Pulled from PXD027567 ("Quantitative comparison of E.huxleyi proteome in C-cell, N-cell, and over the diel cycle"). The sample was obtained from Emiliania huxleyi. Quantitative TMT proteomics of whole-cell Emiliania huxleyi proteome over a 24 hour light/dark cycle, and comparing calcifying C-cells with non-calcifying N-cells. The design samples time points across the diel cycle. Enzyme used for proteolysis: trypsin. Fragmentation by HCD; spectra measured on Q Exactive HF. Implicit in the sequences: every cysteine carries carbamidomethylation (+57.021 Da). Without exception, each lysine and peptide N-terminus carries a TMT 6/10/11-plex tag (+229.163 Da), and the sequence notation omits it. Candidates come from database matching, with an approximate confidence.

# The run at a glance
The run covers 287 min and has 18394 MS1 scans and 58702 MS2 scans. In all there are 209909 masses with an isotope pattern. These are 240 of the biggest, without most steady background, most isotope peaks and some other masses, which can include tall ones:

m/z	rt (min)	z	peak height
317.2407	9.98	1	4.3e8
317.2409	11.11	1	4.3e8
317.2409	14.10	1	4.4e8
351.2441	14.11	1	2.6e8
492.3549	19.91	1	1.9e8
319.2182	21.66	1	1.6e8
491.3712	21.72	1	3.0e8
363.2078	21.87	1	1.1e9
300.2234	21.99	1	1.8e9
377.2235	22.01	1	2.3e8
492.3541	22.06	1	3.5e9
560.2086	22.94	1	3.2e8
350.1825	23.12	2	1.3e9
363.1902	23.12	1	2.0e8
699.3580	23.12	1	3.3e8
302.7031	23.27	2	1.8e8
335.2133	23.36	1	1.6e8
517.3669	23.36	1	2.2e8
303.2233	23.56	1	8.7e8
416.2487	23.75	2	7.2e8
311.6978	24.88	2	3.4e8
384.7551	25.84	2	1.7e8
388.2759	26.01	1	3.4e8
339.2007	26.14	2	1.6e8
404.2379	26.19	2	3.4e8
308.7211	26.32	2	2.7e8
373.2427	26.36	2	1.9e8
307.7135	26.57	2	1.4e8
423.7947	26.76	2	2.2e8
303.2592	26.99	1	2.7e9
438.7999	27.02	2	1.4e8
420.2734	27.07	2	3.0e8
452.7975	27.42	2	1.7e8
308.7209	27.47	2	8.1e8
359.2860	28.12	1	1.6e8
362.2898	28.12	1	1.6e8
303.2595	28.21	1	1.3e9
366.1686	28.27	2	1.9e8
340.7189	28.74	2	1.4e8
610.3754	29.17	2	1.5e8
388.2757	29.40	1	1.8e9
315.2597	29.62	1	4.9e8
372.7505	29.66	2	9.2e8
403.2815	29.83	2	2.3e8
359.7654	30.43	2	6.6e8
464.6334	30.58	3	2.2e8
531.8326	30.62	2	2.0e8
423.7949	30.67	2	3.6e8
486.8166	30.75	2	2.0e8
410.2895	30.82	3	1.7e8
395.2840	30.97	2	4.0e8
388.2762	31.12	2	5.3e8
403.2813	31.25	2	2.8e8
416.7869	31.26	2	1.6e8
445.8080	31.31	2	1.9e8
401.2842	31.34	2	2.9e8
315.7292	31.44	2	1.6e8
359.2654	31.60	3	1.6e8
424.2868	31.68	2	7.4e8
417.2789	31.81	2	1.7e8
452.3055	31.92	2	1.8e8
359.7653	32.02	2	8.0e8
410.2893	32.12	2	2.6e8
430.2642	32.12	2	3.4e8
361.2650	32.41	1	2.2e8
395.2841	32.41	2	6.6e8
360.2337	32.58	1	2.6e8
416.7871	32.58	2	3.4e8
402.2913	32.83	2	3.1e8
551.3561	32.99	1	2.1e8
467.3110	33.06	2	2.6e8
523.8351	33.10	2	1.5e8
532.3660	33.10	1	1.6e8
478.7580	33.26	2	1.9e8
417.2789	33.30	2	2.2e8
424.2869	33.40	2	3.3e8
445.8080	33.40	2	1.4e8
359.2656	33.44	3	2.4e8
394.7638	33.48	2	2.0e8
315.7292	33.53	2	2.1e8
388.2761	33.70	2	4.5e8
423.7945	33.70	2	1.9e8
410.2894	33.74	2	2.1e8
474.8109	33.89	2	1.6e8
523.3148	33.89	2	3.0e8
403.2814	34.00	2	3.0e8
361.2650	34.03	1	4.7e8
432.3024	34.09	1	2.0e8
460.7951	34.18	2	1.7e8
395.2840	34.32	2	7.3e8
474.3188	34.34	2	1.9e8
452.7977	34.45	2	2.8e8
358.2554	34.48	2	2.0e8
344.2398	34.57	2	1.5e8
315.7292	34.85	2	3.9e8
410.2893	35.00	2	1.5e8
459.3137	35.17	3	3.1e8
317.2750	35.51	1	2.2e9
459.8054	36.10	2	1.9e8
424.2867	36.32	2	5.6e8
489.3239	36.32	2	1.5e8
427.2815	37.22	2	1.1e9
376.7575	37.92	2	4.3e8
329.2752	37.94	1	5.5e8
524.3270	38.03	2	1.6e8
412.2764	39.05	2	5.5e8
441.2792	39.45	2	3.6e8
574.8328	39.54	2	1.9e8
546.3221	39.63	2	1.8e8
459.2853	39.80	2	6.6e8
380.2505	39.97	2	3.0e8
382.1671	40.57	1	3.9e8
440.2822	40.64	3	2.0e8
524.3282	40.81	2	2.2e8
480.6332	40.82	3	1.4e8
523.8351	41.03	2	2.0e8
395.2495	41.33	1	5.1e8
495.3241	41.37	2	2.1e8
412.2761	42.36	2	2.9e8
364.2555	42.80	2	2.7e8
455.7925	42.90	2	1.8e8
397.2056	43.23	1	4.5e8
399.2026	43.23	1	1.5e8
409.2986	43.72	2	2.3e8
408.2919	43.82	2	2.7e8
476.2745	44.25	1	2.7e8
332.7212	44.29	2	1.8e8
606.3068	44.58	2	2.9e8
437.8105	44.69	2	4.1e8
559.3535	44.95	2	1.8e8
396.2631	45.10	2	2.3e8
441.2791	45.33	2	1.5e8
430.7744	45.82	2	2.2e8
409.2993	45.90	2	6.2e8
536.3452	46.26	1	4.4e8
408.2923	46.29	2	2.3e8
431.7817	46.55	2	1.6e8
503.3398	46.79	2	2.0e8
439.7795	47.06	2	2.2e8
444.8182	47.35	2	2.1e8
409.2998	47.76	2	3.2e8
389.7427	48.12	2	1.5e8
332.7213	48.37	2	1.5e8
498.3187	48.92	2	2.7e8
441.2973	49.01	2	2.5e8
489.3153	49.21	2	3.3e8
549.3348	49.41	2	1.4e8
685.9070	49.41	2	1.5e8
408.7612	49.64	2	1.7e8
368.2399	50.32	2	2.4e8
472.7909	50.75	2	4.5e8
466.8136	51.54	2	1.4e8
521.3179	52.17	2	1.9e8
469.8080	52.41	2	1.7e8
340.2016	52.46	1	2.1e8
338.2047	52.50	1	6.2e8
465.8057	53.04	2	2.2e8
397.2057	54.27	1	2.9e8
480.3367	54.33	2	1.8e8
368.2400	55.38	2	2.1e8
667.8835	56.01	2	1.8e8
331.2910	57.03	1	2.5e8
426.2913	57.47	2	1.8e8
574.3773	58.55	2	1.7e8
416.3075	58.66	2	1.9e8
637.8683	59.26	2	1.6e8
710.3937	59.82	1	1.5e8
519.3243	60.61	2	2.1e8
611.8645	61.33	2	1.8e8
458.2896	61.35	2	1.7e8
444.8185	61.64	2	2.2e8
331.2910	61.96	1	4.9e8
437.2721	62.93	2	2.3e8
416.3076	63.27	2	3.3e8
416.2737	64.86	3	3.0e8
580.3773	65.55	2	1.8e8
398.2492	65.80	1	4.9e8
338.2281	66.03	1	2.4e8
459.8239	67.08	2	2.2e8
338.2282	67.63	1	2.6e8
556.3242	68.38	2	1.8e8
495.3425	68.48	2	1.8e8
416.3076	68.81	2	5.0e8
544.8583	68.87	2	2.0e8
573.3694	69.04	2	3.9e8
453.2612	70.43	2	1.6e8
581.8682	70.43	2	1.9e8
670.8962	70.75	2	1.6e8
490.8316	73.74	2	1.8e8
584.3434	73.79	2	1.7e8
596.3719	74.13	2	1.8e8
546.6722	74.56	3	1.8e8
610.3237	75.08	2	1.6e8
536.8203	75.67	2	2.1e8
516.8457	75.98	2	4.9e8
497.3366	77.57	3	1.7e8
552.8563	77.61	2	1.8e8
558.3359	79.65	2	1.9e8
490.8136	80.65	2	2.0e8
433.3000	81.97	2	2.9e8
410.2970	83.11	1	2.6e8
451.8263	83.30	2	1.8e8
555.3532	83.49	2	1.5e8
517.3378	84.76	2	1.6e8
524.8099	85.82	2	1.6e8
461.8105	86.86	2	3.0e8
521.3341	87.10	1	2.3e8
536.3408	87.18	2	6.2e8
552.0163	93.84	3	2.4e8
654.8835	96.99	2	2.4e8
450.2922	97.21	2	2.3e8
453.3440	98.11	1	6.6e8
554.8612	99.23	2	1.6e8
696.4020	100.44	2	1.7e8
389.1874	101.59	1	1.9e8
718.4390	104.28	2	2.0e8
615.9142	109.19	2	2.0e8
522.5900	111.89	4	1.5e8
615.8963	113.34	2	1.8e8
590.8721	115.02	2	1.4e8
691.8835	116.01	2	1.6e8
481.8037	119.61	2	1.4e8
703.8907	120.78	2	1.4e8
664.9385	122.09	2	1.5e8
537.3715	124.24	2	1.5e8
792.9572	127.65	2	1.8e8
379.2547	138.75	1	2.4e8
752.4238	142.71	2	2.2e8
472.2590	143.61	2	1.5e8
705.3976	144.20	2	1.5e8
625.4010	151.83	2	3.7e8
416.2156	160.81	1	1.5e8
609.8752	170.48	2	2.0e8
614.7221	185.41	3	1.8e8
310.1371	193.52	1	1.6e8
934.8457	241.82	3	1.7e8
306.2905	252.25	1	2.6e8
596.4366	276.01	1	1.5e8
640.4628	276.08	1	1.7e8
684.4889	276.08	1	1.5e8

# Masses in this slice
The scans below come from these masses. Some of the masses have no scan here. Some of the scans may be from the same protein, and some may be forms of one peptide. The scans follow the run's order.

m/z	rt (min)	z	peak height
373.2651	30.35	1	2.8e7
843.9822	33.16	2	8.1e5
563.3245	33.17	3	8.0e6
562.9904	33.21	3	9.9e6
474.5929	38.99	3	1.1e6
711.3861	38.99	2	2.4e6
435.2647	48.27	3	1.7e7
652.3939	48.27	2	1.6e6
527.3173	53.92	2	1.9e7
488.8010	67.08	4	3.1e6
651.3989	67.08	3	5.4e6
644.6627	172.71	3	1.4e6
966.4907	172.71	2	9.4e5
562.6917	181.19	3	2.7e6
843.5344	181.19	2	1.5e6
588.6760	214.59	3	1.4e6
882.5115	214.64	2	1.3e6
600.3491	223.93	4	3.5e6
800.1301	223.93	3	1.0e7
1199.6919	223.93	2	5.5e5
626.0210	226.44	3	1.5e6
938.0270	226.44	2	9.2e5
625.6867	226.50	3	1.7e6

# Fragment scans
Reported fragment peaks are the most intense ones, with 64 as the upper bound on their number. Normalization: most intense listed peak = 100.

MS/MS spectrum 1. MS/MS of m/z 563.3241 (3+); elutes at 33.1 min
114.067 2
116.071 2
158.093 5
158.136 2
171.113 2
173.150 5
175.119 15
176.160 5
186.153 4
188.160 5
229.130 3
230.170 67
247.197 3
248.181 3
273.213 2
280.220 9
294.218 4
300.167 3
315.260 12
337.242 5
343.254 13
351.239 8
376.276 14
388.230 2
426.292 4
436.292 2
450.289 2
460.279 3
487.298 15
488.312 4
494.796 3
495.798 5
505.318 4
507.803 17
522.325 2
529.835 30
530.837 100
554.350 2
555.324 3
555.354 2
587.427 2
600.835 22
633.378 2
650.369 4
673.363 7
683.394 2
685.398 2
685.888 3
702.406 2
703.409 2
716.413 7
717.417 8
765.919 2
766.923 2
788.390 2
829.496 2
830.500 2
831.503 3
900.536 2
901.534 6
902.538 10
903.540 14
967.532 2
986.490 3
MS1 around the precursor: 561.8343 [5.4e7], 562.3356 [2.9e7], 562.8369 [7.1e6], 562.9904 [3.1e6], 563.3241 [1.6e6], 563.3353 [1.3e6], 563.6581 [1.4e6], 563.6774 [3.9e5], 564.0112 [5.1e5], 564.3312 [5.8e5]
ID: KNPTDADVAAAR with an M+1 precursor
Probability: 0.99
Other contenders: -
Interpreted peaks:
y1-NH3: 158.093
y1: 175.119
y2-NH3: 229.130
intact tag: 230.170
b1++: 294.218
y3-NH3: 300.167
b2++: 351.239
y4: 388.230
b4++: 450.289
y5: 487.298
b5++: 507.803
b1: 587.427
b7++: 600.835
b8++: 650.369
y7: 673.363
b9++: 685.888
y8: 788.390
y10: 986.490

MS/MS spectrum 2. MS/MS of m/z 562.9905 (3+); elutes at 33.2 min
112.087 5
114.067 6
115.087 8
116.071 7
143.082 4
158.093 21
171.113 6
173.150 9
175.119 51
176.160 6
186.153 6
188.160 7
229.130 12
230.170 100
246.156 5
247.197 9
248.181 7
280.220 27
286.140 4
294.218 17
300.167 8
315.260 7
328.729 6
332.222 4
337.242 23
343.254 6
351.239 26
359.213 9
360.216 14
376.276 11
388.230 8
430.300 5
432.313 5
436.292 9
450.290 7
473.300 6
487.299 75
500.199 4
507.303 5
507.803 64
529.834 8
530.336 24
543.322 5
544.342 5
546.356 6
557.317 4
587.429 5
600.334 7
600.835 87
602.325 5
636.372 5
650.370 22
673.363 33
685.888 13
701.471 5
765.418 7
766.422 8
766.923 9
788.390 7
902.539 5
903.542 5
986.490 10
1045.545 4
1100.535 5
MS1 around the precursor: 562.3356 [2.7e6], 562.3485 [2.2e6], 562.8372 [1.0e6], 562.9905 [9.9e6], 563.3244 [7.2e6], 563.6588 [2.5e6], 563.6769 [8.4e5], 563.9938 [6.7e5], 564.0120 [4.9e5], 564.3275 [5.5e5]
ID: KNPTDADVAAAR
Probability: 0.99
Other contenders: -
Interpreted peaks:
R-NH3 immonium: 112.087
AA-CO internal: 115.087
AA internal: 143.082
y1-NH3: 158.093
VA internal: 171.113
y1: 175.119
y2-NH3: 229.130
intact tag: 230.170
y2: 246.156
ADV internal: 286.140
b1++: 294.218
y3-NH3: 300.167
b2++: 351.239
y4: 388.230
b4++: 450.290
y5: 487.299
PTDAD internal: 500.199
b5++: 507.803
b6++: 543.322
parent-NH3+++: 557.317
b1: 587.429
b7++: 600.835
y6: 602.325
b8++: 650.370
y7: 673.363
b9++: 685.888
b2: 701.471
y8: 788.390
y10: 986.490
y11: 1100.535

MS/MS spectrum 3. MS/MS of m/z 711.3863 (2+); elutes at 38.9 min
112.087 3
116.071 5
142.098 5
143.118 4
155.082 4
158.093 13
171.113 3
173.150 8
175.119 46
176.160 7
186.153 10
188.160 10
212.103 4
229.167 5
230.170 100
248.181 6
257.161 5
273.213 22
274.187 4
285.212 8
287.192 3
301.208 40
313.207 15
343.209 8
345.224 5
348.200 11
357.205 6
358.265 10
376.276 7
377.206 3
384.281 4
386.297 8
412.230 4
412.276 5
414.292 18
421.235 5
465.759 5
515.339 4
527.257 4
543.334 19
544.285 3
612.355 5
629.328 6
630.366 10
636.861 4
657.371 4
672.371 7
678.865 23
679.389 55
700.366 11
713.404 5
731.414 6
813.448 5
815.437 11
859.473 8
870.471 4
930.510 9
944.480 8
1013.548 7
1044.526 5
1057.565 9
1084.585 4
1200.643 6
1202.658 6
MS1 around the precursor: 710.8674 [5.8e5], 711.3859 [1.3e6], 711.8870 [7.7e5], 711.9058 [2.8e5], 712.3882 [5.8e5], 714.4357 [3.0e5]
ID: ALESTQAM(ox)AVR
Probability: 0.99
Other contenders: -
Interpreted peaks:
R-NH3 immonium: 112.087
y1-NH3: 158.093
y1: 175.119
intact tag: 230.170
y2-NH3: 257.161
a1: 273.213
y2: 274.187
b1: 301.208
y3: 345.224
a2: 386.297
b2: 414.292
a3: 515.339
b3: 543.334
b4-H2O: 612.355
b4: 630.366
parent-CH4SO++: 679.389
b5-H2O: 713.404
b5: 731.414
y8-CH4SO: 815.437
b6: 859.473
b7: 930.510
y9-CH4SO: 944.480
b8-CH4SO: 1013.548
y10-CH4SO: 1057.565
b9-CH4SO: 1084.585

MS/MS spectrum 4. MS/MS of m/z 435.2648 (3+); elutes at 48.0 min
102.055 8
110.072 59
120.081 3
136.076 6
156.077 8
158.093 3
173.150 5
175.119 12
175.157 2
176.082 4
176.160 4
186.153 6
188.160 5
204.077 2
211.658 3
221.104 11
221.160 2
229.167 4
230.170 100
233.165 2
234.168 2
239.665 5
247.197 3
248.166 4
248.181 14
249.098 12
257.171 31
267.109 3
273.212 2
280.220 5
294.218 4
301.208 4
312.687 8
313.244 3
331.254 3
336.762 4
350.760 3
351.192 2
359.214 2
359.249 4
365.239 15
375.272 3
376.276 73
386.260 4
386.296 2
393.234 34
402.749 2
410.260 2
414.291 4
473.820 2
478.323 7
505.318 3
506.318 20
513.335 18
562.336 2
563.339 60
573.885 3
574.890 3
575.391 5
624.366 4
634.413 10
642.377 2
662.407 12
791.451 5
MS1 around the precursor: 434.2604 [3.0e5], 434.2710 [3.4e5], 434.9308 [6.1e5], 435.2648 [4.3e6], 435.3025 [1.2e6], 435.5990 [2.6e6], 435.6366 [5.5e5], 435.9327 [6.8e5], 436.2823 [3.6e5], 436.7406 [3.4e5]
ID: YIGVEHK
Probability: 0.99
Other contenders: -
Interpreted peaks:
E immonium: 102.055
H immonium: 110.072
Y immonium: 136.076
intact tag: 230.170
EH-H2O internal: 249.098
y2++: 257.171
EH internal: 267.109
y3-H2O++: 312.687
y1-NH3: 359.249
a1: 365.239
y1: 376.276
b1: 393.234
a2: 478.323
b2: 506.318
y2: 513.335
b3: 563.339
y3-H2O: 624.366
a4: 634.413
y3: 642.377
b4: 662.407
b5: 791.451

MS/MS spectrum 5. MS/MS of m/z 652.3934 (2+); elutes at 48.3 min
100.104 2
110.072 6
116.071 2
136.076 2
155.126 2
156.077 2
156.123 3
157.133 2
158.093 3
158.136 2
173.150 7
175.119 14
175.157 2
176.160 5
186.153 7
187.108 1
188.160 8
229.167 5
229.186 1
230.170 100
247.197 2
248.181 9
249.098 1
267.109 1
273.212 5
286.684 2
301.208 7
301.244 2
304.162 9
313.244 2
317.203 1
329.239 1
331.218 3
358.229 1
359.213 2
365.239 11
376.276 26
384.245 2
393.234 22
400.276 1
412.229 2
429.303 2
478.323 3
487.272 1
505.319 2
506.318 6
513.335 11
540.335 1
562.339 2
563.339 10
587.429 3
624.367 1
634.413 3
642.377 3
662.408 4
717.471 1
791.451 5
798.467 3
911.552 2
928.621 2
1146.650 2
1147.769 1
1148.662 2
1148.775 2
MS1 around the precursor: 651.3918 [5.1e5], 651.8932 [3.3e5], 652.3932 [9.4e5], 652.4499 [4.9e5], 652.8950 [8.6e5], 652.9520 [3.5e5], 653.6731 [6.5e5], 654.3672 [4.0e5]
The same neutral mass as scan 4, in a different charge state and at about the same time. Shared peaks include that scan's b1, b2, b3, b4, b5, y1, y2 and y3.
ID: YIGVEHK
Probability: 0.99
Other contenders: -
Interpreted peaks:
H immonium: 110.072
Y immonium: 136.076
intact tag: 230.170
a1: 365.239
y1: 376.276
b1: 393.234
a2: 478.323
b2: 506.318
y2: 513.335
b3: 563.339
y3-H2O: 624.367
a4: 634.413
y3: 642.377
b4: 662.408
b5: 791.451
y5: 798.467
y6: 911.552

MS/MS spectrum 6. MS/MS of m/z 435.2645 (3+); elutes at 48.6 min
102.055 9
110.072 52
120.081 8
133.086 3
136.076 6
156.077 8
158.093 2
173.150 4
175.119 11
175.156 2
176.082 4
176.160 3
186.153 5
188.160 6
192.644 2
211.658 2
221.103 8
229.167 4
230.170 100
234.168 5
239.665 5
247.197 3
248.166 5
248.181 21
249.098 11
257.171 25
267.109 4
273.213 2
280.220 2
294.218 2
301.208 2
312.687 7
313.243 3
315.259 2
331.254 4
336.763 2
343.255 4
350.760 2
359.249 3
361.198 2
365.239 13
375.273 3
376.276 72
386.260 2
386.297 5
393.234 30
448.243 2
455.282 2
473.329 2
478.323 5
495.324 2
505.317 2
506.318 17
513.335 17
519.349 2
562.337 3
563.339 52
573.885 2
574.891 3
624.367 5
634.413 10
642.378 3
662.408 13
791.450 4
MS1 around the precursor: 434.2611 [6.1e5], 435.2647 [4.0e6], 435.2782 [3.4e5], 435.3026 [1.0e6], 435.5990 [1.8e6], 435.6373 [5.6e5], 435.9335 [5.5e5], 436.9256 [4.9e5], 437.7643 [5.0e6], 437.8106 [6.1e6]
The same neutral mass as scan 5, at another charge and at about the same time. Shared peaks include scan 5's b1, b2, b3, b4, b5, y1, y2 and y3.
ID: YIGVEHK
Probability: 0.99
Other contenders: -
Interpreted peaks:
E immonium: 102.055
H immonium: 110.072
Y immonium: 136.076
intact tag: 230.170
EH-H2O internal: 249.098
y2++: 257.171
EH internal: 267.109
y3-H2O++: 312.687
y1-NH3: 359.249
a1: 365.239
y1: 376.276
b1: 393.234
a2: 478.323
y2-H2O: 495.324
b2: 506.318
y2: 513.335
b3: 563.339
y3-H2O: 624.367
a4: 634.413
y3: 642.378
b4: 662.408
b5: 791.450

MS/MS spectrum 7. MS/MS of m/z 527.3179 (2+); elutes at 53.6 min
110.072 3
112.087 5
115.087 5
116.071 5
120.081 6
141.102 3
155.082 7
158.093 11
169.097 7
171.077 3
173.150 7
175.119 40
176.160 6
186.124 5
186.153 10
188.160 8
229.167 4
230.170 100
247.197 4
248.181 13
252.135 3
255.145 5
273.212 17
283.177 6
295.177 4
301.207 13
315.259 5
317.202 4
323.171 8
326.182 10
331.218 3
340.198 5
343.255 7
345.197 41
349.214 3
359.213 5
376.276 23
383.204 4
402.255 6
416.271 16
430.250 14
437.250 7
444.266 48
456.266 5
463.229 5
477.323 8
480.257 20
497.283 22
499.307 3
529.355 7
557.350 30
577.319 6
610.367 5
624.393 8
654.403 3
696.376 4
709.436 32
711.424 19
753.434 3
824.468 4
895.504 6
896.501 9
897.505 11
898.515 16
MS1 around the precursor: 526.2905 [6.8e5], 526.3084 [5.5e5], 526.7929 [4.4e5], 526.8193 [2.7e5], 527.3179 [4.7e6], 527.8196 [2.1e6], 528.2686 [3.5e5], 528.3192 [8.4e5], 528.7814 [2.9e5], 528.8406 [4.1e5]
ID: DVIPGPAR
Probability: 0.99
Other contenders: -
Interpreted peaks:
R-NH3 immonium: 112.087
PA-CO internal: 141.102
PG internal: 155.082
y1-NH3: 158.093
PA internal: 169.097
y1: 175.119
intact tag: 230.170
PGP internal: 252.135
a1: 317.202
PGPA internal: 323.171
y3-NH3: 326.182
b1: 345.197
y4-NH3: 383.204
a2: 416.271
b2: 444.266
y5-NH3: 480.257
y5: 497.283
a3: 529.355
b3: 557.350
y6: 610.367
b4: 654.403
y7: 709.436
b5: 711.424

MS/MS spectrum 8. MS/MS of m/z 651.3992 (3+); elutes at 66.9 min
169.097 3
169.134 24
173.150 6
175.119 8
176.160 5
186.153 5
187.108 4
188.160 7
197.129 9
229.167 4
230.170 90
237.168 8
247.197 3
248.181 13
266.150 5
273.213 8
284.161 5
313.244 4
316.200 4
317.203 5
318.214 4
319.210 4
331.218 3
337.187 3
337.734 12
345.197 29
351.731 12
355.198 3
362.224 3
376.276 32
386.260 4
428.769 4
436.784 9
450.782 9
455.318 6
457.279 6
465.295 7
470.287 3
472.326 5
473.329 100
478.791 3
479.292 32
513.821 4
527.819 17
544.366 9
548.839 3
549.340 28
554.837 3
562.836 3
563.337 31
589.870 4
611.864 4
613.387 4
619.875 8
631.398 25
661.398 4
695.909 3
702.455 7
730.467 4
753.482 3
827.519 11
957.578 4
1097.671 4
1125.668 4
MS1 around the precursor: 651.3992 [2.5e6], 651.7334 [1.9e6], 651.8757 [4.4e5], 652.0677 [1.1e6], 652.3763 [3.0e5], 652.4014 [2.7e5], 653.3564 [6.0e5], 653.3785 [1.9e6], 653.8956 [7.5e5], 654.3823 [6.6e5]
ID: DKPTGPAPVSAPK
Probability: 0.99
Other contenders: -
Interpreted peaks:
PA internal: 169.097
PV-CO internal: 169.134
VS internal: 187.108
PV internal: 197.129
intact tag: 230.170
y2++: 237.168
PAP internal: 266.150
PVS internal: 284.161
y4++: 316.200
a1: 317.203
b1: 345.197
b2++: 351.731
APVS internal: 355.198
y1: 376.276
b4++: 450.782
y2-H2O: 455.318
b5-H2O++: 470.287
y2: 473.329
b5++: 479.292
b6++: 527.819
y3: 544.366
b7++: 563.337
b8++: 611.864
y4-H2O: 613.387
y4: 631.398
b9++: 661.398
b10-H2O++: 695.909
b2: 702.455
y5: 730.467
y6: 827.519
b5: 957.578
a7: 1097.671
b7: 1125.668

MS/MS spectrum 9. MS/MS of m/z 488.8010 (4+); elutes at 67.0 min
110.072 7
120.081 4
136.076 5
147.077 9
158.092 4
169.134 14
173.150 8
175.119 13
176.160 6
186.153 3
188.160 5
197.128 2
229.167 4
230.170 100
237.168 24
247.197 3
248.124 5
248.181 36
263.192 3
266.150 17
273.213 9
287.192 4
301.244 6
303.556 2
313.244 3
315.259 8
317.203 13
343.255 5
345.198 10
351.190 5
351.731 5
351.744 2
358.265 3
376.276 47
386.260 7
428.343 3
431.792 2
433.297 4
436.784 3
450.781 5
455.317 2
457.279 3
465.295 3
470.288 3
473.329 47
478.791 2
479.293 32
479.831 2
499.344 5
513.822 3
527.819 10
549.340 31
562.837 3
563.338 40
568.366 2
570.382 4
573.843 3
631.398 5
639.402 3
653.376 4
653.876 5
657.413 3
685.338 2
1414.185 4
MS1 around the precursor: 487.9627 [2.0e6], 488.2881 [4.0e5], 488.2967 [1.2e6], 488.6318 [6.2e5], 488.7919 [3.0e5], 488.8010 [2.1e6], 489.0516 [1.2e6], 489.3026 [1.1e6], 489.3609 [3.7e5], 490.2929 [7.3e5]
Same neutral mass as scan 8, in a different charge state and at about the same time. The peaks in common include scan 8's b4++, b5++, b6++, b7++, y1, y2, y2++ and y4.
ID: DKPTGPAPVSAPK
Probability: 0.99
Other contenders: -
Interpreted peaks:
intact tag: 230.170
y2++: 237.168
PAP internal: 266.150
a1: 317.203
b1: 345.198
b2++: 351.731
y1-H2O: 358.265
y1: 376.276
b4++: 450.781
y2-H2O: 455.317
b5-H2O++: 470.288
y2: 473.329
b5++: 479.293
b6++: 527.819
b7++: 563.338
y4: 631.398

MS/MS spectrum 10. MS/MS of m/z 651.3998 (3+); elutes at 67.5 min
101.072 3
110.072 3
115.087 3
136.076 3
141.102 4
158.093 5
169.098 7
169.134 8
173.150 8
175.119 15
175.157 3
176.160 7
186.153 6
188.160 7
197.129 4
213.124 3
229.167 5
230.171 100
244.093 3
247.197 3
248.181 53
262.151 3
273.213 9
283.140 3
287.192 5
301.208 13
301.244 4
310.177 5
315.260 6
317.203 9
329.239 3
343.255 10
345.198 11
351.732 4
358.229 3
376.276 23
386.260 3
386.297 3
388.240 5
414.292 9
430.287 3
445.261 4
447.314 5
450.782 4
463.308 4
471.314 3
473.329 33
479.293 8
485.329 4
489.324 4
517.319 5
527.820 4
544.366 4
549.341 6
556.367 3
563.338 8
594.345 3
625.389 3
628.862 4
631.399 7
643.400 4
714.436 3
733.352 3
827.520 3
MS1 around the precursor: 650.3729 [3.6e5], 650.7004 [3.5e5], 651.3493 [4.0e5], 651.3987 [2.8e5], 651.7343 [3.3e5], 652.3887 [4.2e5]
Same precursor as scan 8. Shared peaks include scan 8's b5++, b6++, b7++, y1, y2, y3, y4 and y6.
ID: DKPTGPAPVSAPK
Probability: 0.99
Other contenders: -
Interpreted peaks:
intact tag: 230.171
a1: 317.203
b1: 345.198
b2++: 351.732
y1: 376.276
b4++: 450.782
y2: 473.329
b5++: 479.293
b6++: 527.820
y3: 544.366
KPT internal: 556.367
b7++: 563.338
y4: 631.399
y6: 827.520

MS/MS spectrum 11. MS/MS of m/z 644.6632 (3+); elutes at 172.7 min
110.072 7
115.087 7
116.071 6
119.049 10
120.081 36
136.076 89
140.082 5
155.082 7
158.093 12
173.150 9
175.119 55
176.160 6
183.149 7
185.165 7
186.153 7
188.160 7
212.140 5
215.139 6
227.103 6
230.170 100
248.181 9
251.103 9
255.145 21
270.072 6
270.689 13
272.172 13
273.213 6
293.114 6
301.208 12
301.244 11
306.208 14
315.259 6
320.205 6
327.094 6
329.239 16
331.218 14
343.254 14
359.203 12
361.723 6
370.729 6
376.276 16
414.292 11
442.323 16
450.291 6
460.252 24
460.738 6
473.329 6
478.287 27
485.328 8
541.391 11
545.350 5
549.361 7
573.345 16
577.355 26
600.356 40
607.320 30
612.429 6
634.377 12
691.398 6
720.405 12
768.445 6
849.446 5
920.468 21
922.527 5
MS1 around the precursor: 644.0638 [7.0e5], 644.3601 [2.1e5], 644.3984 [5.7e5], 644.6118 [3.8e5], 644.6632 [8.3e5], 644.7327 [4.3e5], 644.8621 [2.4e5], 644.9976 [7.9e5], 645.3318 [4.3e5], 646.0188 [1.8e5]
ID: TFVGGNDYEIFTSPR
Probability: 0.99
Other contenders: -
Interpreted peaks:
F immonium: 120.081
Y immonium: 136.076
y1-NH3: 158.093
y1: 175.119
intact tag: 230.170
y2-NH3: 255.145
y2: 272.172
YE internal: 293.114
b1: 331.218
y3: 359.203
a2: 450.291
y4: 460.252
b2: 478.287
a3: 549.361
b3: 577.355
y5: 607.320
b4: 634.377
b5: 691.398
y6: 720.405
y7: 849.446
b7: 920.468

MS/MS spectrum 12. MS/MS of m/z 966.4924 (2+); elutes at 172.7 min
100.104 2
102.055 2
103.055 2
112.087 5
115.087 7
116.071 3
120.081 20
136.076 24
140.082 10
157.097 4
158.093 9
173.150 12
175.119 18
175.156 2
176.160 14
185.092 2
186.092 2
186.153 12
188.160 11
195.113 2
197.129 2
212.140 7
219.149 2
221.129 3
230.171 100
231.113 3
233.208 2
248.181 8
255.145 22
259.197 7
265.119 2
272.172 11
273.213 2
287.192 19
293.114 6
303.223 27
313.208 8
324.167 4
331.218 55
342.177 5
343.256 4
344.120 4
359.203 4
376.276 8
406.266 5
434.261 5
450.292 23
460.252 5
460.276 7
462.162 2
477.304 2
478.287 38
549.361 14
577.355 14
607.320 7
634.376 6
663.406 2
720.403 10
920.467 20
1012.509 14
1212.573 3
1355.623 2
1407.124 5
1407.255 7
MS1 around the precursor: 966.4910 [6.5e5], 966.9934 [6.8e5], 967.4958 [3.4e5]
The same neutral mass as scan 11, at another charge and at about the same time. Shared peaks include that scan's b4, b7, y1, y2, y3, y4, y5 and y6.
ID: TFVGGNDYEIFTSPR
Probability: 0.99
Other contenders: -
Interpreted peaks:
E immonium: 102.055
R-NH3 immonium: 112.087
F immonium: 120.081
Y immonium: 136.076
VG internal: 157.097
y1-NH3: 158.093
y1: 175.119
SP internal: 185.092
intact tag: 230.171
y2-NH3: 255.145
YE-CO internal: 265.119
y2: 272.172
YE internal: 293.114
a1: 303.223
b1: 331.218
y3-NH3: 342.177
GGND internal: 344.120
y3: 359.203
a2: 450.292
y4: 460.252
b2-H2O: 460.276
b2: 478.287
a3: 549.361
b3: 577.355
y5: 607.320
b4: 634.376
y6: 720.403
b7: 920.467
y8: 1012.509
b9: 1212.573
y12: 1355.623

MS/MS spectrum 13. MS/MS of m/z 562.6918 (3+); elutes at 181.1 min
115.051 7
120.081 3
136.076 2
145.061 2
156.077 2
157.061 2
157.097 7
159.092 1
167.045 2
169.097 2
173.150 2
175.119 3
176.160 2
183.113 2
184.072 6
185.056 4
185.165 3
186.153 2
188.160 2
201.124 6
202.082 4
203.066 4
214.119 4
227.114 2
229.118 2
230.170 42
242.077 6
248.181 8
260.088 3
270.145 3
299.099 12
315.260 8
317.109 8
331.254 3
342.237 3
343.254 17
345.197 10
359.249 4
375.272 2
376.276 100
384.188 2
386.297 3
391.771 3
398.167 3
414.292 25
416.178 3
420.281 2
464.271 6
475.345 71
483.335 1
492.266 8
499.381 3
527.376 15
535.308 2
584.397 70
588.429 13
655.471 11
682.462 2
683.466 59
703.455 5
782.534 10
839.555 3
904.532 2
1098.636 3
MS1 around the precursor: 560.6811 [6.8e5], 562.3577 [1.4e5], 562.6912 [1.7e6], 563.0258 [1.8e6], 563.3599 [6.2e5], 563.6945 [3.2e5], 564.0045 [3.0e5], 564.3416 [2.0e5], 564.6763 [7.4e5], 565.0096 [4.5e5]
ID: IAIGVVGGSDLVK
Probability: 0.99
Other contenders: -
Interpreted peaks:
GG internal: 115.051
GS internal: 145.061
GV internal: 157.097
GGS-H2O internal: 184.072
SD-H2O internal: 185.056
DL-CO internal: 201.124
GGS internal: 202.082
SD internal: 203.066
VGG internal: 214.119
DL internal: 229.118
intact tag: 230.170
GSD-H2O internal: 242.077
GSD internal: 260.088
a1: 315.260
GGSD internal: 317.109
b1: 343.254
y1-NH3: 359.249
y1: 376.276
a2: 386.297
b2: 414.292
y2: 475.345
a3: 499.381
b3: 527.376
b4: 584.397
y3: 588.429
a5: 655.471
b5: 683.466
y4: 703.455
b6: 782.534
b7: 839.555
y7: 904.532
b10: 1098.636

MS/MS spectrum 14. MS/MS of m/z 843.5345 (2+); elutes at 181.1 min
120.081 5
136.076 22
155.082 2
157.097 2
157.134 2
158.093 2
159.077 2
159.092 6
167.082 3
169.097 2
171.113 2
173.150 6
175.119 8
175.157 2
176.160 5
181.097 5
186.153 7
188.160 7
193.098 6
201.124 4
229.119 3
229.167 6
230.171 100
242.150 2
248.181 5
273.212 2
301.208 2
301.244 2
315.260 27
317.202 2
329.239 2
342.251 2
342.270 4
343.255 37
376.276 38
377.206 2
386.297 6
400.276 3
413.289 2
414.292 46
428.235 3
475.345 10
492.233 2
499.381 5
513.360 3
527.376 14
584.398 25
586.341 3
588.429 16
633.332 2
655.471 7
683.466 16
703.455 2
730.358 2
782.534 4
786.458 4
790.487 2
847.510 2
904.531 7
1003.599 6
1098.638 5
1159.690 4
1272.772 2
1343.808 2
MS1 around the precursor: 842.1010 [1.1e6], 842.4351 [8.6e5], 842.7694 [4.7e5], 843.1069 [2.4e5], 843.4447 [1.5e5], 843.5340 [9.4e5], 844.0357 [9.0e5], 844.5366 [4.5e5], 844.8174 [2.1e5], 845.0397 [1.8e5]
The same neutral mass as scan 13, at another charge and at about the same time. Shared peaks include that scan's b5, b6, b10, y1, y2, y3, y4 and y7.
ID: IAIGVVGGSDLVK
Probability: 0.99
Other contenders: -
Interpreted peaks:
GV internal: 157.097
IG internal: 171.113
DL-CO internal: 201.124
DL internal: 229.119
intact tag: 230.171
AIG internal: 242.150
a1: 315.260
b1: 343.255
y1: 376.276
a2: 386.297
b2: 414.292
y2: 475.345
a3: 499.381
b3: 527.376
b4: 584.398
y3: 588.429
a5: 655.471
b5: 683.466
y4: 703.455
b6: 782.534
y5: 790.487
y6: 847.510
y7: 904.531
y8: 1003.599
b10: 1098.638
y10: 1159.690
y11: 1272.772
y12: 1343.808

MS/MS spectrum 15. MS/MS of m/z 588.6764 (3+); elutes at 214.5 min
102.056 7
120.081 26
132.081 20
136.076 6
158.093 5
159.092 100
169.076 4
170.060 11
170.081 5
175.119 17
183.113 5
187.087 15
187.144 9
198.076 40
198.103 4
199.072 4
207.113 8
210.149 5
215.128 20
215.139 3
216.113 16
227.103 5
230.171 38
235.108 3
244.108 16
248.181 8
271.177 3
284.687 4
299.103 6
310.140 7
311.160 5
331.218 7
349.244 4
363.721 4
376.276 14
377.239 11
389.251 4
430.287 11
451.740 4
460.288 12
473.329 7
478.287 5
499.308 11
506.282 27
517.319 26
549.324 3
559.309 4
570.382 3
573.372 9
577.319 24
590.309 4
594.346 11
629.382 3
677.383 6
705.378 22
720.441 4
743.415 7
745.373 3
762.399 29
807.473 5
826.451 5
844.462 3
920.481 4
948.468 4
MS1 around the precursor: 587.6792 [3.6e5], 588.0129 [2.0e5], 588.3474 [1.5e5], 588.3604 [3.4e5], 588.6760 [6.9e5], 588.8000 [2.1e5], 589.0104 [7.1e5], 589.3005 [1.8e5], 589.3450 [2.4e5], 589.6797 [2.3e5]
ID: TVSPETLSFLATLR
Probability: 0.99
Other contenders: -
Interpreted peaks:
E immonium: 102.056
F immonium: 120.081
y1-NH3: 158.093
y1: 175.119
intact tag: 230.171
y2-NH3: 271.177
b1: 331.218
y3: 389.251
b2: 430.287
y4: 460.288
b3-H2O: 499.308
b3: 517.319
y5: 573.372
y6: 720.441
b5: 743.415
y7: 807.473
b6-H2O: 826.451
b6: 844.462

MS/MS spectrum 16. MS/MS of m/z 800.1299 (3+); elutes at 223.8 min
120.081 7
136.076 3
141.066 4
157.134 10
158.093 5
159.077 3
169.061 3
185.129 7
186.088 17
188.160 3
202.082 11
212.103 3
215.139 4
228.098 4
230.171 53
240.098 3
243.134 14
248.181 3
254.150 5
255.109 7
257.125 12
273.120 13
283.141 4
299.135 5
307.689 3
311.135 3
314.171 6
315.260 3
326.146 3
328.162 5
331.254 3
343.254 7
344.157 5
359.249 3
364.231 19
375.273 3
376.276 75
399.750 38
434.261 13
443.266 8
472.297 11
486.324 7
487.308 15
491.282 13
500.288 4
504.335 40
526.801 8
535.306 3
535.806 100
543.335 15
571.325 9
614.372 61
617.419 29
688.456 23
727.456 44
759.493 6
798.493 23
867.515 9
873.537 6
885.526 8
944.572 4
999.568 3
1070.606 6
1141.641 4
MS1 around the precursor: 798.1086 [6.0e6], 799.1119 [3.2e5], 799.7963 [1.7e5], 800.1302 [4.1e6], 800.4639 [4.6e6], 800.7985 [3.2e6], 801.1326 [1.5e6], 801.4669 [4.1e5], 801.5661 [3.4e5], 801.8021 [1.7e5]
ID: LEAALASNAALEAANAALQK
Probability: 0.99
Other contenders: -
Interpreted peaks:
AS-H2O internal: 141.066
AL-CO internal: 157.134
NA-CO internal: 158.093
AS internal: 159.077
AL internal: 185.129
NA internal: 186.088
SN internal: 202.082
LE-CO internal: 215.139
intact tag: 230.171
LE internal: 243.134
ASN-H2O internal: 255.109
NAA internal: 257.125
ASN internal: 273.120
ALE internal: 314.171
a1: 315.260
AANA internal: 328.162
b1: 343.254
ASNA internal: 344.157
y1-NH3: 359.249
y1: 376.276
b2: 472.297
y2-H2O: 486.324
y2-NH3: 487.308
y2: 504.335
b3: 543.335
b4: 614.372
y3: 617.419
y4: 688.456
b5: 727.456
y5: 759.493
b6: 798.493
b7-H2O: 867.515
y6: 873.537
b7: 885.526
y7: 944.572
b8: 999.568
b9: 1070.606
b10: 1141.641

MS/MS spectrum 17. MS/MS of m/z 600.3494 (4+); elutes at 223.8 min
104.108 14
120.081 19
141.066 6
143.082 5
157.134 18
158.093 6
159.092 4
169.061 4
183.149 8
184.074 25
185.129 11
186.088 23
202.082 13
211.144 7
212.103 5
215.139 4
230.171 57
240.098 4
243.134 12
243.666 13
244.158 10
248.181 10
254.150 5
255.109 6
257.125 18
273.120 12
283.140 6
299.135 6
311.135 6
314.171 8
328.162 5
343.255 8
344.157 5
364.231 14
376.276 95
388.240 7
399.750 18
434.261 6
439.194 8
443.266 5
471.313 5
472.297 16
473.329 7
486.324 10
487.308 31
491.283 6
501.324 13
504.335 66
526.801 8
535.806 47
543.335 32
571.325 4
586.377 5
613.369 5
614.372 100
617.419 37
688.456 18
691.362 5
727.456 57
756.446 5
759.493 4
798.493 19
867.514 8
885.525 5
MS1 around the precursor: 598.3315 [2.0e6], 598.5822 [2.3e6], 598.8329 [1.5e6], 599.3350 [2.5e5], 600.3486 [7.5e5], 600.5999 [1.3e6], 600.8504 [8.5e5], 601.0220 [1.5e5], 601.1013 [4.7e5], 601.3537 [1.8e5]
Same neutral mass as scan 16, at another charge and at about the same time. Shared peaks include scan 16's b5, b6, b7, y1, y2, y3, y4 and y5.
ID: LEAALASNAALEAANAALQK
Probability: 0.99
Other contenders: -
Interpreted peaks:
AA internal: 143.082
AL-CO internal: 157.134
NA-CO internal: 158.093
SN-H2O internal: 184.074
AL internal: 185.129
NA internal: 186.088
SN internal: 202.082
LE-CO internal: 215.139
intact tag: 230.171
LE internal: 243.134
y2-NH3++: 244.158
ASN-H2O internal: 255.109
NAA internal: 257.125
ASN internal: 273.120
ALE internal: 314.171
AANA internal: 328.162
b1: 343.255
ASNA internal: 344.157
y1: 376.276
b2: 472.297
y2-H2O: 486.324
y2-NH3: 487.308
y2: 504.335
b3: 543.335
a4: 586.377
b4: 614.372
y3: 617.419
y4: 688.456
b5: 727.456
y5: 759.493
b6: 798.493
b7-H2O: 867.514
b7: 885.525

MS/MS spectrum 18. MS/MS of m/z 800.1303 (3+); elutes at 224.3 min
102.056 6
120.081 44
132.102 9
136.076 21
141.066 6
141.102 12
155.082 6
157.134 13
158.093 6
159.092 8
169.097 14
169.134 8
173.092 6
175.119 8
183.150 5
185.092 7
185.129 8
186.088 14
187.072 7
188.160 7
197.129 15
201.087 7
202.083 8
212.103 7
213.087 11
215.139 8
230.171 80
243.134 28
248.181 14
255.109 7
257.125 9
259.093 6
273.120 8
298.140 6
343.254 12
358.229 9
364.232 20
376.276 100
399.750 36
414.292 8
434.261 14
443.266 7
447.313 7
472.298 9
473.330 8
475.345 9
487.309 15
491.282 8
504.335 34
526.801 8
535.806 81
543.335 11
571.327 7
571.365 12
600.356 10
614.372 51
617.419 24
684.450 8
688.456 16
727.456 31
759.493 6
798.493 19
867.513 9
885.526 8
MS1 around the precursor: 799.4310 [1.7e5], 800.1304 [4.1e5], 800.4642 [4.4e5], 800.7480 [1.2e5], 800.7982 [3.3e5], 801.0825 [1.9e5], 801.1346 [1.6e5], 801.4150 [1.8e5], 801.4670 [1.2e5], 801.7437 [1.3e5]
The same neutral mass as scan 17, at another charge. Shared peaks include that scan's b5, b6, b7, y1, y2, y3, y4 and y5.
ID: LEAALASNAALEAANAALQK
Probability: 0.99
Other contenders: -
Interpreted peaks:
E immonium: 102.056
intact tag: 230.171
ASN-H2O internal: 255.109
NAA internal: 257.125
ASN internal: 273.120
b1: 343.254
y1: 376.276
b2: 472.298
y2-NH3: 487.309
y2: 504.335
b3: 543.335
b4: 614.372
y3: 617.419
y4: 688.456
b5: 727.456
y5: 759.493
b6: 798.493
b7-H2O: 867.513
b7: 885.526

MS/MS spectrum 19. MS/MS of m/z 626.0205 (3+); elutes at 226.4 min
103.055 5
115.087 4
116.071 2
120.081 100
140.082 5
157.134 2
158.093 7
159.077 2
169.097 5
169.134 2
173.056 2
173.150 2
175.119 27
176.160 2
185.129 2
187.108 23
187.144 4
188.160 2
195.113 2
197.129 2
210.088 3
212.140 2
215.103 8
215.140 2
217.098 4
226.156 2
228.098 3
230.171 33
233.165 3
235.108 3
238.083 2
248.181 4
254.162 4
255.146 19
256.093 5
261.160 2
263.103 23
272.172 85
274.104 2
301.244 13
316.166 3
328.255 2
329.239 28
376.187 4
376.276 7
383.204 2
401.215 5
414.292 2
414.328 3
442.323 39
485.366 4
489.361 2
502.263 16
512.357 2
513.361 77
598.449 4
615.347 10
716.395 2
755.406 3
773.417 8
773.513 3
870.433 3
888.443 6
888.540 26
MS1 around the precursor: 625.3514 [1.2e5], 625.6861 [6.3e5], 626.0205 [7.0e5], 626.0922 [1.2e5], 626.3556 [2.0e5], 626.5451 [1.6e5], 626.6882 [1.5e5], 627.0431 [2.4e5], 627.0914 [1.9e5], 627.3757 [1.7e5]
ID: VLALFDVDGTLTEPR with an M+1 precursor
Probability: 0.99
Other contenders: -
Interpreted peaks:
F immonium: 120.081
LA-CO internal: 157.134
y1-NH3: 158.093
GT internal: 159.077
DG internal: 173.056
y1: 175.119
LA internal: 185.129
DV-CO internal: 187.108
TL-CO internal: 187.144
TL-H2O internal: 197.129
DV internal: 215.103
TL internal: 215.140
intact tag: 230.171
LF-CO internal: 233.165
FD-CO internal: 235.108
y2-H2O: 254.162
y2-NH3: 255.146
DGT-H2O internal: 256.093
LF internal: 261.160
FD internal: 263.103
y2: 272.172
DGT internal: 274.104
a1: 301.244
b1: 329.239
LFD internal: 376.187
y3-H2O: 383.204
y3: 401.215
a2: 414.328
b2: 442.323
a3: 485.366
y4: 502.263
b3: 513.361
y5: 615.347
y6: 716.395
y7-H2O: 755.406
y7: 773.417
b5: 773.513
y8-H2O: 870.433
y8: 888.443
b6: 888.540

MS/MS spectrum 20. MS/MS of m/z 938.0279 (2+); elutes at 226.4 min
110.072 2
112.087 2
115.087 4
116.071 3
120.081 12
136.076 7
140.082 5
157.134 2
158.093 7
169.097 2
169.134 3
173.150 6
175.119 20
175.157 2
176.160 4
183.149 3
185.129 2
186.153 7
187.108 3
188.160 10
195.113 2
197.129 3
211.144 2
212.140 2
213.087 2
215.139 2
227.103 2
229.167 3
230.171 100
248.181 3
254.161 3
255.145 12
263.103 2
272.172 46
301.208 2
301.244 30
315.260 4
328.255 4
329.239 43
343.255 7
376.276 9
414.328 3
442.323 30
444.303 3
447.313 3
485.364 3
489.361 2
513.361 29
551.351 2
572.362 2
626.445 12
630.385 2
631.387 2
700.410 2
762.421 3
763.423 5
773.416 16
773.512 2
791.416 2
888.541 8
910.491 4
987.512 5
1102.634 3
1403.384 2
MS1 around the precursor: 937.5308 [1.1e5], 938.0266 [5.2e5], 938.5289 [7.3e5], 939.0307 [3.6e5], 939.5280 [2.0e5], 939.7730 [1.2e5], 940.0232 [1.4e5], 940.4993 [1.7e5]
ID: VLALFDVDGTLTEPR
Probability: 0.99
Other contenders: -
Interpreted peaks:
R-NH3 immonium: 112.087
F immonium: 120.081
LA-CO internal: 157.134
y1-NH3: 158.093
y1: 175.119
LA internal: 185.129
TL-H2O internal: 197.129
TL internal: 215.139
EP internal: 227.103
intact tag: 230.171
y2-H2O: 254.161
y2-NH3: 255.145
FD internal: 263.103
y2: 272.172
a1: 301.244
b1: 329.239
a2: 414.328
b2: 442.323
a3: 485.364
b3: 513.361
b4: 626.445
y7: 773.416
b5: 773.512
b6: 888.541
y9: 987.512
b8: 1102.634

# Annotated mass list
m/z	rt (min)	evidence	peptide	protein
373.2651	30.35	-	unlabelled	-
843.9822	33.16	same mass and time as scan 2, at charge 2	KNPTDADVAAAR	Uncharacterized protein (R1EGS2)
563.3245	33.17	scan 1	KNPTDADVAAAR with an M+1 precursor	Uncharacterized protein (R1EGS2)
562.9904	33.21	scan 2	KNPTDADVAAAR	Uncharacterized protein (R1EGS2)
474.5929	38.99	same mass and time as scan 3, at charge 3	ALESTQAM(ox)AVR	Uncharacterized protein (R1EGS2)
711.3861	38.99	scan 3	ALESTQAM(ox)AVR	Uncharacterized protein (R1EGS2)
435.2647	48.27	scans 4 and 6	YIGVEHK	Uncharacterized protein (R1EGS2)
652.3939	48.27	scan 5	YIGVEHK	Uncharacterized protein (R1EGS2)
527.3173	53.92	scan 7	DVIPGPAR	Uncharacterized protein (R1EGS2)
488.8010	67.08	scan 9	DKPTGPAPVSAPK	Uncharacterized protein (R1EGS2)
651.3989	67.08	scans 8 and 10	DKPTGPAPVSAPK	Uncharacterized protein (R1EGS2)
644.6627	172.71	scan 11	TFVGGNDYEIFTSPR	Phosphomannomutase (A0A7S3RUK4)
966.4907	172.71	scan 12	TFVGGNDYEIFTSPR	Phosphomannomutase (A0A7S3RUK4)
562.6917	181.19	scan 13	IAIGVVGGSDLVK	Phosphomannomutase (A0A7S3RUK4)
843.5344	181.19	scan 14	IAIGVVGGSDLVK	Phosphomannomutase (A0A7S3RUK4)
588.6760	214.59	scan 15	TVSPETLSFLATLR	Phosphomannomutase (A0A7S3RUK4)
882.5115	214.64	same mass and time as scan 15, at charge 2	TVSPETLSFLATLR	Phosphomannomutase (A0A7S3RUK4)
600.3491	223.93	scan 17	LEAALASNAALEAANAALQK	Uncharacterized protein (R1EGS2)
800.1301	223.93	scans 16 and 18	LEAALASNAALEAANAALQK	Uncharacterized protein (R1EGS2)
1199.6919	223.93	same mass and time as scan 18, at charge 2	LEAALASNAALEAANAALQK	Uncharacterized protein (R1EGS2)
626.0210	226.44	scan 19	VLALFDVDGTLTEPR with an M+1 precursor	Phosphomannomutase (A0A7S3RUK4)
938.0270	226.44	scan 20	VLALFDVDGTLTEPR	Phosphomannomutase (A0A7S3RUK4)
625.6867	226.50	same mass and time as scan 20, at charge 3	VLALFDVDGTLTEPR	Phosphomannomutase (A0A7S3RUK4)

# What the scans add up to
- Scans 1, 2, 3, 4, 5, 6, 7, 8, 9, 10, 16, 17 and 18: 6 peptides of Uncharacterized protein (EMIHUDRAFT_435983, R1EGS2). These scans cover residues 11-50, 153-163 and 171-190 of its 190 residues.
- Scans 11, 12, 13, 14, 15, 19 and 20: 4 peptides of Phosphomannomutase (EHUX00137_LOCUS8316, A0A7S3RUK4). These scans cover residues 7-21, 23-36, 39-51 and 210-224 of its 260 residues.